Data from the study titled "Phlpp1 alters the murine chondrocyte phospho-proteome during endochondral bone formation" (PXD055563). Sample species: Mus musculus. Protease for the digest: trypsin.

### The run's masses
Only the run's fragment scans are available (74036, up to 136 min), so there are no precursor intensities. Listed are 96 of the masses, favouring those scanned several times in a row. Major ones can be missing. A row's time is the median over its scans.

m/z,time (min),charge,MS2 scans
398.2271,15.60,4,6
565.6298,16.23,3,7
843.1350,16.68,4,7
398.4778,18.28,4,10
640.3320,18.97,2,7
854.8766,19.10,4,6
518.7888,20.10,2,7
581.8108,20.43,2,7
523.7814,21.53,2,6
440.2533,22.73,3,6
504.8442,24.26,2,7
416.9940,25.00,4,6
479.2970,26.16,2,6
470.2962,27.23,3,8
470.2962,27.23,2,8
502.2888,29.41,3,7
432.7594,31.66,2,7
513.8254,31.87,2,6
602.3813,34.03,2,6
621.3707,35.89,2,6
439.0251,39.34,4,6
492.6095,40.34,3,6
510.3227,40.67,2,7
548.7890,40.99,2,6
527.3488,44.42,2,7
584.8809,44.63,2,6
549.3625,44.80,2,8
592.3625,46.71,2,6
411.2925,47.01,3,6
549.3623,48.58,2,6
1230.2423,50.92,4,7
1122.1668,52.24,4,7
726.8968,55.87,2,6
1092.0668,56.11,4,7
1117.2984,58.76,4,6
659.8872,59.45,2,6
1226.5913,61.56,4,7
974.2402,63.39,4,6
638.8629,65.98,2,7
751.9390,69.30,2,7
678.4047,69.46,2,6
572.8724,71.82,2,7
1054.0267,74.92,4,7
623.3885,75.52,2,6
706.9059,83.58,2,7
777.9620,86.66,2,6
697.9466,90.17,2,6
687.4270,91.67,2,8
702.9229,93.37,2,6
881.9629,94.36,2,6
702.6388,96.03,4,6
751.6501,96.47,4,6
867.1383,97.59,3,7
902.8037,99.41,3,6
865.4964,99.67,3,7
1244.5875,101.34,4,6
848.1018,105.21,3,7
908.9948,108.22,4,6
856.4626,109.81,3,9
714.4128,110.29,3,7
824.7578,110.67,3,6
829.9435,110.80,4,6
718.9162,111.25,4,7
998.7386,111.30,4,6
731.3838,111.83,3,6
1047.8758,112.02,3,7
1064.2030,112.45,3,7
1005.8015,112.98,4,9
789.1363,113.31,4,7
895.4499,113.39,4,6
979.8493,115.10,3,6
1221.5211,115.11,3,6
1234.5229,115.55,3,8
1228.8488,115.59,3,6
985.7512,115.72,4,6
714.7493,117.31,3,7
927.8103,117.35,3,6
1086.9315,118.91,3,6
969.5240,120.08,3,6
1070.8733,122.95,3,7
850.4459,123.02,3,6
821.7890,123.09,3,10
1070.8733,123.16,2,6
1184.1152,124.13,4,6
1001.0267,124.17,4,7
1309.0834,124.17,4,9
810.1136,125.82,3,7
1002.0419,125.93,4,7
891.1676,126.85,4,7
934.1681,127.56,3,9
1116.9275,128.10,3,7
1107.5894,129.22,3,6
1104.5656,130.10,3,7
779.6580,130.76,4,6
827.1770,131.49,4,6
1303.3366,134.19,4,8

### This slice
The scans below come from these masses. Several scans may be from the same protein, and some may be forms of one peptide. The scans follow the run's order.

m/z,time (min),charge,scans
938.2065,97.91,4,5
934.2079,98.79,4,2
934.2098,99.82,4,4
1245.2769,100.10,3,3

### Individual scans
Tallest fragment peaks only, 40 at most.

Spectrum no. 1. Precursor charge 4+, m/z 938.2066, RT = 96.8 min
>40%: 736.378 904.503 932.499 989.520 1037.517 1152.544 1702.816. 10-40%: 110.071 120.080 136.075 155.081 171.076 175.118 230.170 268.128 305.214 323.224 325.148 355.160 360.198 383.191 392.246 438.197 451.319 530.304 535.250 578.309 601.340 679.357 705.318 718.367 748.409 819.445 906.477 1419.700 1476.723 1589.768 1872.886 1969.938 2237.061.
Explained peaks: 736.378 (b5+), 932.499 (b7+), 1037.517 (y10+), 989.520 (b8+), 1702.816 (y17+), 1152.544 (y11+), 904.503 (a7+), 906.477 (y9+), 679.357 (b4+), 748.409 (y7+), 1969.938 (y20+), 2237.061 (y23+), 530.304 (y5+), 819.445 (y8+), 718.367 (b5-H2O+), 578.309 (b3+), 1419.700 (y14+), 305.214 (intact tag), 601.340 (y6+), 175.118 (y1+), 1589.768 (y16+), 268.128 (internal GPP[Oxidation]), 438.197 (internal P[Oxidation]GP[Oxidation]PG), 155.081 (internal GP), 535.250 (internal P[Oxidation]GP[Oxidation]PGP), 1872.886 (y19+), 392.246 (b1+), 325.148 (internal GPP[Oxidation]G), 1476.723 (y15+), 171.076 (internal P[Oxidation]G), 120.080 (Imm-F), 360.198 (y3+), 383.191 (internal PGID), 355.160 (internal PP[Oxidation]GS)
Assignment: [TMTpro]-SGETGPVGPP[Oxidation]GSP[Oxidation]GP[Oxidation]PGPP[Oxidation]GP[Oxidation]P[Oxidation]GPGIDMSAFAGLGQR (20%); else [TMTpro]-SGETGPVGP[Oxidation]PGSP[Oxidation]GPP[Oxidation]GPP[Oxidation]GP[Oxidation]P[Oxidation]GPGIDMSAFAGLGQR (20%); else [TMTpro]-SGETGPVGP[Oxidation]P[Oxidation]GSP[Oxidation]GPPGPP[Oxidation]GP[Oxidation]P[Oxidation]GPGIDMSAFAGLGQR (15%); else [TMTpro]-SGETGPVGPPGSP[Oxidation]GP[Oxidation]P[Oxidation]GPP[Oxidation]GP[Oxidation]P[Oxidation]GPGIDMSAFAGLGQR (10%); else something unlisted (35%)
The site of the modification is ambiguous.
From: Collagen alpha-1(II) chain (Col2a1, P28481), if the peptide is right

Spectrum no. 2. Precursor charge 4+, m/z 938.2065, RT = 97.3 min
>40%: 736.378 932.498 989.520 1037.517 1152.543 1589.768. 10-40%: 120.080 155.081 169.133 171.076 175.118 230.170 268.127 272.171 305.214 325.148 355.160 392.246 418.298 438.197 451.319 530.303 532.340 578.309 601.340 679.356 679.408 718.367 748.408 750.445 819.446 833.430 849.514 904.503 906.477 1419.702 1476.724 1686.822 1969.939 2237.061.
Explained peaks: 736.378 (b5+), 989.520 (b8+), 932.498 (b7+), 1152.543 (y11+), 1037.517 (y10+), 1589.768 (y16+), 904.503 (a7+), 1686.822 (y17+), 906.477 (y9+), 748.408 (y7+), 578.309 (b3+), 530.303 (y5+), 819.446 (y8+), 601.340 (y6+), 268.127 (internal GPP[Oxidation]), 2237.061 (y23+), 175.118 (y1+), 679.356 (b4+), 1969.939 (y20+), 718.367 (b5-H2O+), 171.076 (internal P[Oxidation]G), 438.197 (internal P[Oxidation]GP[Oxidation]PG), 1419.702 (y14+), 305.214 (intact tag), 155.081 (internal GP), 1476.724 (y15+), 392.246 (b1+), 325.148 (internal GPP[Oxidation]G), 355.160 (internal PP[Oxidation]GS), 120.080 (Imm-F), 833.430 (b6+)
Assignment: [TMTpro]-SGETGPVGPP[Oxidation]GSP[Oxidation]GP[Oxidation]PGP[Oxidation]P[Oxidation]GPP[Oxidation]GPGIDMSAFAGLGQR (15%); else [TMTpro]-SGETGPVGP[Oxidation]PGSP[Oxidation]GPP[Oxidation]GP[Oxidation]P[Oxidation]GPP[Oxidation]GPGIDMSAFAGLGQR (15%); else [TMTpro]-SGETGPVGP[Oxidation]P[Oxidation]GSP[Oxidation]GPPGP[Oxidation]P[Oxidation]GPP[Oxidation]GPGIDMSAFAGLGQR (15%); else [TMTpro]-SGETGPVGPPGSP[Oxidation]GP[Oxidation]P[Oxidation]GP[Oxidation]P[Oxidation]GPP[Oxidation]GPGIDMSAFAGLGQR (10%); else something unlisted (45%)
The site of the modification is ambiguous.
From: Collagen alpha-1(II) chain (Col2a1, P28481), if the peptide is right

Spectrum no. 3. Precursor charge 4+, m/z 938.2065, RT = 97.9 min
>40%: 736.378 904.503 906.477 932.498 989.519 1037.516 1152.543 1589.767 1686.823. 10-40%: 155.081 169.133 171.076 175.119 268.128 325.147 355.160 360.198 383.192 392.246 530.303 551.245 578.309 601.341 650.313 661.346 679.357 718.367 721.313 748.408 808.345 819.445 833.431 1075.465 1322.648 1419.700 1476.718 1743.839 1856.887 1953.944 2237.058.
Explained peaks: 736.378 (b5+), 932.498 (b7+), 989.519 (b8+), 1037.516 (y10+), 1686.823 (y17+), 1152.543 (y11+), 1589.767 (y16+), 906.477 (y9+), 904.503 (a7+), 748.408 (y7+), 578.309 (b3+), 1953.944 (y20+), 530.303 (y5+), 718.367 (b5-H2O+), 679.357 (b4+), 1419.700 (y14+), 819.445 (y8+), 601.341 (y6+), 1856.887 (y19+), 268.128 (internal GPP[Oxidation]), 661.346 (b4-H2O+), 2237.058 (y23+), 1476.718 (y15+), 833.431 (b6+), 155.081 (internal GP), 551.245 (internal P[Oxidation]GP[Oxidation]P[Oxidation]GP), 171.076 (internal P[Oxidation]G), 355.160 (internal PP[Oxidation]GS), 1322.648 (y13+), 1743.839 (y18+), 383.192 (internal PGID), 360.198 (y3+), 175.119 (y1+), 392.246 (b1+), 325.147 (internal GPP[Oxidation]G)
Assignment: [TMTpro]-SGETGPVGPP[Oxidation]GSP[Oxidation]GP[Oxidation]P[Oxidation]GPP[Oxidation]GPP[Oxidation]GPGIDMSAFAGLGQR (35%); else [TMTpro]-SGETGPVGP[Oxidation]P[Oxidation]GSP[Oxidation]GPP[Oxidation]GPP[Oxidation]GPP[Oxidation]GPGIDMSAFAGLGQR (30%); else something unlisted (35%)
The site of the modification is ambiguous.
From: Collagen alpha-1(II) chain (Col2a1, P28481), if the peptide is right

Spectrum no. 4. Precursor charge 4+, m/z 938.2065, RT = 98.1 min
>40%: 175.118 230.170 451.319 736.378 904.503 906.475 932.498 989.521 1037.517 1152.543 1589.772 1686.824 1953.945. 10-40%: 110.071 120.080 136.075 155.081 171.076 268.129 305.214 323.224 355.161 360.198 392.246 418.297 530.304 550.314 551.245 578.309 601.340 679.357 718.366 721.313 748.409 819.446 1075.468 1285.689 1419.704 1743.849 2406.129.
Explained peaks: 736.378 (b5+), 932.498 (b7+), 989.521 (b8+), 1686.824 (y17+), 1152.543 (y11+), 1037.517 (y10+), 906.475 (y9+), 904.503 (a7+), 1589.772 (y16+), 175.118 (y1+), 1953.945 (y20+), 1419.704 (y14+), 819.446 (y8+), 578.309 (b3+), 305.214 (intact tag), 155.081 (internal GP), 120.080 (Imm-F), 601.340 (y6+), 530.304 (y5+), 748.409 (y7+), 392.246 (b1+), 171.076 (internal GP[Oxidation]), 268.129 (internal P[Oxidation]GP), 718.366 (b5-H2O+), 679.357 (b4+), 550.314 (a3+), 355.161 (internal SP[Oxidation]GP), 360.198 (y3+), 1743.849 (y18+)
Assignment: [TMTpro]-SGETGPVGP[Oxidation]P[Oxidation]GSP[Oxidation]GPP[Oxidation]GPP[Oxidation]GPP[Oxidation]GPGIDMSAFAGLGQR (35%); else [TMTpro]-SGETGPVGPP[Oxidation]GSP[Oxidation]GP[Oxidation]P[Oxidation]GPP[Oxidation]GPP[Oxidation]GPGIDMSAFAGLGQR (30%); else something unlisted (35%)
The site of the modification is ambiguous.
From: Collagen alpha-1(II) chain (Col2a1, P28481), if the peptide is right

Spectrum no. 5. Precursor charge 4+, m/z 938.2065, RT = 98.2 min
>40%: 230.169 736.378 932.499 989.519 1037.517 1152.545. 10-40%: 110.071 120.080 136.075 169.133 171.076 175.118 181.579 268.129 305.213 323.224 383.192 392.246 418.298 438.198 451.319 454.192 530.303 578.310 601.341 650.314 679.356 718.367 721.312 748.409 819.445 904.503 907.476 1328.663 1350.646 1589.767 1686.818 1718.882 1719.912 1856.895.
Explained peaks: 736.378 (b5+), 989.519 (b8+), 1037.517 (y10+), 932.499 (b7+), 1152.545 (y11+), 305.213 (intact tag), 1686.818 (y17+), 175.118 (y1+), 1589.767 (y16+), 904.503 (a7+), 601.341 (y6+), 748.409 (y7+), 120.080 (Imm-F), 171.076 (internal GP[Oxidation]), 578.310 (b3+), 819.445 (y8+), 438.198 (internal P[Oxidation]GPP[Oxidation]G), 392.246 (b1+), 383.192 (internal VGP[Oxidation]P[Oxidation]), 268.129 (internal P[Oxidation]GP), 679.356 (b4+), 530.303 (y5+), 1856.895 (y19+)
Assignment: [TMTpro]-SGETGPVGP[Oxidation]P[Oxidation]GSP[Oxidation]GPP[Oxidation]GPP[Oxidation]GPPGP[Oxidation]GIDMSAFAGLGQR (15%); else [TMTpro]-SGETGPVGPP[Oxidation]GSP[Oxidation]GP[Oxidation]P[Oxidation]GPP[Oxidation]GPPGP[Oxidation]GIDMSAFAGLGQR (15%); else something unlisted (70%)
The site of the modification is ambiguous.
From: Collagen alpha-1(II) chain (Col2a1, P28481), if the peptide is right

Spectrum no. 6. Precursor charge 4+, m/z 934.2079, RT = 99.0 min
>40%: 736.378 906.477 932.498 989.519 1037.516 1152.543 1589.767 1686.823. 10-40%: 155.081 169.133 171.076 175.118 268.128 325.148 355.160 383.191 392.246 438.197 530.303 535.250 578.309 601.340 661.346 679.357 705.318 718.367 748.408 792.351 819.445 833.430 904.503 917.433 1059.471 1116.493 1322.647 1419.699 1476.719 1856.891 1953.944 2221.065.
Explained peaks: 736.378 (b5+), 932.498 (b7+), 989.519 (b8+), 1152.543 (y11+), 1037.516 (y10+), 1589.767 (y16+), 1686.823 (y17+), 906.477 (y9+), 904.503 (a7+), 1953.944 (y20+), 679.357 (b4+), 268.128 (internal GPP[Oxidation]), 578.309 (b3+), 748.408 (y7+), 1419.699 (y14+), 438.197 (internal P[Oxidation]GPP[Oxidation]G), 530.303 (y5+), 2221.065 (y23+), 601.340 (y6+), 819.445 (y8+), 718.367 (b5-H2O+), 535.250 (internal P[Oxidation]GPP[Oxidation]GP), 155.081 (internal GP), 1476.719 (y15+), 355.160 (internal PP[Oxidation]GS), 171.076 (internal P[Oxidation]G), 1322.647 (y13+), 833.430 (b6+), 325.148 (internal GPP[Oxidation]G), 392.246 (b1+), 1856.891 (y19+), 383.191 (internal PGID), 175.118 (y1+), 661.346 (b4-H2O+)
Assignment: [TMTpro]-SGETGPVGPP[Oxidation]GSP[Oxidation]GPP[Oxidation]GPP[Oxidation]GPP[Oxidation]GPGIDMSAFAGLGQR (60%); else something unlisted (40%)
From: Collagen alpha-1(II) chain (Col2a1, P28481), if the peptide is right

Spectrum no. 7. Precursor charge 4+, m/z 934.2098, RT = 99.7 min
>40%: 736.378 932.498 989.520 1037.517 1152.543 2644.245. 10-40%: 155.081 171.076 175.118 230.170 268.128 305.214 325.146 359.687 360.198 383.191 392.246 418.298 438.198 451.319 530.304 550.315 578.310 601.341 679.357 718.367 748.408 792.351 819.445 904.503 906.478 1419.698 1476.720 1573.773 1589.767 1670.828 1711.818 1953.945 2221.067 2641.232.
Explained peaks: 736.378 (b5+), 1037.517 (y10+), 989.520 (b8+), 1152.543 (y11+), 932.498 (b7+), 904.503 (a7+), 1573.773 (y16+), 906.478 (y9+), 748.408 (y7+), 1670.828 (y17+), 679.357 (b4+), 530.304 (y5+), 175.118 (y1+), 578.310 (b3+), 1953.945 (y20+), 601.341 (y6+), 819.445 (y8+), 718.367 (b5-H2O+), 1419.698 (y14+), 1476.720 (y15+), 155.081 (internal GP), 305.214 (intact tag), 438.198 (internal P[Oxidation]GPP[Oxidation]G), 171.076 (internal GP[Oxidation]), 360.198 (y3+), 268.128 (internal GP[Oxidation]P), 383.191 (internal PGID), 2221.067 (y23+), 392.246 (b1+), 550.315 (a3+)
Assignment: [TMTpro]-SGETGPVGP[Oxidation]PGSP[Oxidation]GPP[Oxidation]GP[Oxidation]P[Oxidation]GPPGPGIDMSAFAGLGQR (15%); else [TMTpro]-SGETGPVGPP[Oxidation]GSP[Oxidation]GP[Oxidation]PGP[Oxidation]P[Oxidation]GPPGPGIDMSAFAGLGQR (15%); else [TMTpro]-SGETGPVGP[Oxidation]P[Oxidation]GSP[Oxidation]GPPGP[Oxidation]P[Oxidation]GPPGPGIDMSAFAGLGQR (10%); else [TMTpro]-SGETGPVGPPGSP[Oxidation]GP[Oxidation]P[Oxidation]GP[Oxidation]P[Oxidation]GPPGPGIDMSAFAGLGQR (10%); else something unlisted (50%)
The site of the modification is ambiguous.
From: Collagen alpha-1(II) chain (Col2a1, P28481), if the peptide is right

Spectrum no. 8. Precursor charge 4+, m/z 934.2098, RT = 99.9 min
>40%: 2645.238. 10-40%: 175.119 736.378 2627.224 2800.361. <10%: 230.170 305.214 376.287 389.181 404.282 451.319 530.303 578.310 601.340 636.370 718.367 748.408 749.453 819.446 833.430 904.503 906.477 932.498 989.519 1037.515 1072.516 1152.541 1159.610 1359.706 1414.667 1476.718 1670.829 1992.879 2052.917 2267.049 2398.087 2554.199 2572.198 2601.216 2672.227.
Explained peaks: none made
Assignment: no confident match

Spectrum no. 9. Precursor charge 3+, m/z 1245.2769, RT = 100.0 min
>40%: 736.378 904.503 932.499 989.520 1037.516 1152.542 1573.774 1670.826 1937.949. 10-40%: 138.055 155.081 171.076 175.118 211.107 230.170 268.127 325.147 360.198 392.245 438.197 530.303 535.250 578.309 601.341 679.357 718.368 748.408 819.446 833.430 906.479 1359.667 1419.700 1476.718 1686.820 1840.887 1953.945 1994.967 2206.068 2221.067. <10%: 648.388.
Explained peaks: 932.499 (b7+), 1037.516 (y10+), 1670.826 (y17+), 989.520 (b8+), 736.378 (b5+), 1937.949 (y20+), 904.503 (a7+), 1152.542 (y11+), 1573.774 (y16+), 530.303 (y5+), 1419.700 (y14+), 679.357 (b4+), 601.341 (y6+), 578.309 (b3+), 1994.967 (y21+), 360.198 (y3+), 1476.718 (y15+), 175.118 (y1+), 906.479 (y9+), 268.127 (internal P[Oxidation]GP), 535.250 (internal P[Oxidation]GPP[Oxidation]GP), 171.076 (internal GP[Oxidation]), 1840.887 (y19+), 833.430 (b6+), 1359.667 (b12+), 438.197 (internal P[Oxidation]GPP[Oxidation]G), 155.081 (internal GP), 748.408 (y7+), 819.446 (y8+), 392.245 (b1+), 718.368 (b5-H2O+), 211.107 (internal PP[Oxidation])
Assignment: [TMTpro]-SGETGPVGP[Oxidation]P[Oxidation]GSP[Oxidation]GPP[Oxidation]GPP[Oxidation]GPPGPGIDMSAFAGLGQR (40%); else [TMTpro]-SGETGPVGP[Oxidation]P[Oxidation]GSPGPP[Oxidation]GPP[Oxidation]GPP[Oxidation]GPGIDMSAFAGLGQR (5%); else [TMTpro]-SGETGPVGP[Oxidation]P[Oxidation]GSPGPP[Oxidation]GP[Oxidation]P[Oxidation]GPPGPGIDMSAFAGLGQR (5%); else [TMTpro]-SGETGPVGP[Oxidation]P[Oxidation]GSPGP[Oxidation]P[Oxidation]GPP[Oxidation]GPPGPGIDMSAFAGLGQR (5%); else something unlisted (45%)
The site of the modification is ambiguous.
From: Collagen alpha-1(II) chain (Col2a1, P28481), if the peptide is right

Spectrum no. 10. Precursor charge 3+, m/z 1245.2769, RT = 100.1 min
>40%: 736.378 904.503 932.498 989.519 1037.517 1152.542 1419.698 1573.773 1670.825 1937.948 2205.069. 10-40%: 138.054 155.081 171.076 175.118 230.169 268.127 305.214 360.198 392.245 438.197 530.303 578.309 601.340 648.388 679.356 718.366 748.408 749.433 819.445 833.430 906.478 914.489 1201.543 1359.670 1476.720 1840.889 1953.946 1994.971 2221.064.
Explained peaks: 932.498 (b7+), 989.519 (b8+), 1670.825 (y17+), 736.378 (b5+), 1037.517 (y10+), 904.503 (a7+), 1937.948 (y20+), 1152.542 (y11+), 1573.773 (y16+), 2205.069 (y23+), 1419.698 (y14+), 530.303 (y5+), 578.309 (b3+), 679.356 (b4+), 601.340 (y6+), 268.127 (internal P[Oxidation]GP), 1840.889 (y19+), 438.197 (internal P[Oxidation]GPP[Oxidation]G), 1476.720 (y15+), 819.445 (y8+), 175.118 (y1+), 360.198 (y3+), 392.245 (b1+), 171.076 (internal GP[Oxidation]), 833.430 (b6+), 906.478 (y9+), 155.081 (internal GP), 1359.670 (b12+), 914.489 (b7-H2O+), 1994.971 (y21+), 748.408 (y7+), 718.366 (b5-H2O+), 305.214 (intact tag)
Assignment: [TMTpro]-SGETGPVGP[Oxidation]P[Oxidation]GSP[Oxidation]GPP[Oxidation]GPP[Oxidation]GPPGPGIDMSAFAGLGQR (55%); else something unlisted (45%)
From: Collagen alpha-1(II) chain (Col2a1, P28481), if the peptide is right

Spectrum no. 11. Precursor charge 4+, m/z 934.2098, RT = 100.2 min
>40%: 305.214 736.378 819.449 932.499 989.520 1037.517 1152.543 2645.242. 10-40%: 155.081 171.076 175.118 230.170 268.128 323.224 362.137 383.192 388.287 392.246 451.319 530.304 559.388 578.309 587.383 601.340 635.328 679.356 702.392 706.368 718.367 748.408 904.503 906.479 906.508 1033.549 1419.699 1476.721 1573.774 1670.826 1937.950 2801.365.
Explained peaks: 736.378 (b5+), 932.499 (b7+), 305.214 (intact tag), 1152.543 (y11+), 989.520 (b8+), 819.449 (y8+), 1037.517 (y10+), 578.309 (b3+), 904.503 (a7+), 906.479 (y9+), 1573.774 (y16+), 1419.699 (y14+), 530.304 (y5+), 1670.826 (y17+), 748.408 (y7+), 175.118 (y1+), 679.356 (b4+), 1937.950 (y20+), 171.076 (internal GP[Oxidation]), 1476.721 (y15+), 155.081 (internal GP), 601.340 (y6+), 392.246 (b1+), 718.367 (b5-H2O+), 383.192 (internal VGP[Oxidation]P[Oxidation]), 268.128 (internal PGP[Oxidation])
Assignment: [TMTpro]-SGETGPVGP[Oxidation]P[Oxidation]GSPGP[Oxidation]P[Oxidation]GPP[Oxidation]GPPGPGIDMSAFAGLGQR (15%); else [TMTpro]-SGETGPVGP[Oxidation]P[Oxidation]GSP[Oxidation]GPP[Oxidation]GP[Oxidation]PGPPGPGIDMSAFAGLGQR (15%); else [TMTpro]-SGETGPVGPP[Oxidation]GSP[Oxidation]GP[Oxidation]P[Oxidation]GP[Oxidation]PGPPGPGIDMSAFAGLGQR (10%); else [TMTpro]-SGETGPVGP[Oxidation]P[Oxidation]GSP[Oxidation]GP[Oxidation]P[Oxidation]GPPGPPGPGIDMSAFAGLGQR (10%); else something unlisted (50%)
The site of the modification is ambiguous.
From: Collagen alpha-1(II) chain (Col2a1, P28481), if the peptide is right

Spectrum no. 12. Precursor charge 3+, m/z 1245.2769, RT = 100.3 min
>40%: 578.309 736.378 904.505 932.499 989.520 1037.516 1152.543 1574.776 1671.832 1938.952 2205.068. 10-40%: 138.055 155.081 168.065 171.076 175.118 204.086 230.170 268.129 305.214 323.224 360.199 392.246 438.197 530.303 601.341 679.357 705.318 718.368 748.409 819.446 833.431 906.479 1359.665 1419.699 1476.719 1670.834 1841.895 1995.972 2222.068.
Explained peaks: 932.499 (b7+), 1037.516 (y10+), 736.378 (b5+), 989.520 (b8+), 2205.068 (y23+), 904.505 (a7+), 1152.543 (y11+), 578.309 (b3+), 530.303 (y5+), 1476.719 (y15+), 679.357 (b4+), 1419.699 (y14+), 175.118 (y1+), 601.341 (y6+), 748.409 (y7+), 360.199 (y3+), 171.076 (internal GP[Oxidation]), 1359.665 (b12+), 268.129 (internal P[Oxidation]GP), 906.479 (y9+), 1670.834 (y17+), 833.431 (b6+), 155.081 (internal GP), 718.368 (b5-H2O+), 438.197 (internal P[Oxidation]GPP[Oxidation]G), 819.446 (y8+), 305.214 (intact tag), 392.246 (b1+)
Assignment: [TMTpro]-SGETGPVGP[Oxidation]P[Oxidation]GSP[Oxidation]GPP[Oxidation]GPP[Oxidation]GPPGPGIDMSAFAGLGQR (45%); else [TMTpro]-SGETGPVGP[Oxidation]P[Oxidation]GSP[Oxidation]GPPGPP[Oxidation]GPP[Oxidation]GPGIDMSAFAGLGQR (15%); else something unlisted (40%)
The site of the modification is ambiguous.
From: Collagen alpha-1(II) chain (Col2a1, P28481), if the peptide is right

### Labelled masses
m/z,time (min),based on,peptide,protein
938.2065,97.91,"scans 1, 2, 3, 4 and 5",[TMTpro]-SGETGPVGPP[Oxidation]GSP[Oxidation]GP[Oxidation]P[Oxidation]GPP[Oxidation]GPP[Oxidation]GPGIDMSAFAGLGQR (only a guess),"Col2a1, if the peptide is right"
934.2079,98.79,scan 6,[TMTpro]-SGETGPVGPP[Oxidation]GSP[Oxidation]GPP[Oxidation]GPP[Oxidation]GPP[Oxidation]GPGIDMSAFAGLGQR (uncertain),"Col2a1, if the peptide is right"
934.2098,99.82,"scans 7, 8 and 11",[TMTpro]-SGETGPVGP[Oxidation]P[Oxidation]GSPGP[Oxidation]P[Oxidation]GPP[Oxidation]GPPGPGIDMSAFAGLGQR (only a guess),"Col2a1, if the peptide is right"
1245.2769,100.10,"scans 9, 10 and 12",[TMTpro]-SGETGPVGP[Oxidation]P[Oxidation]GSP[Oxidation]GPP[Oxidation]GPP[Oxidation]GPPGPGIDMSAFAGLGQR (uncertain),"Col2a1, if the peptide is right"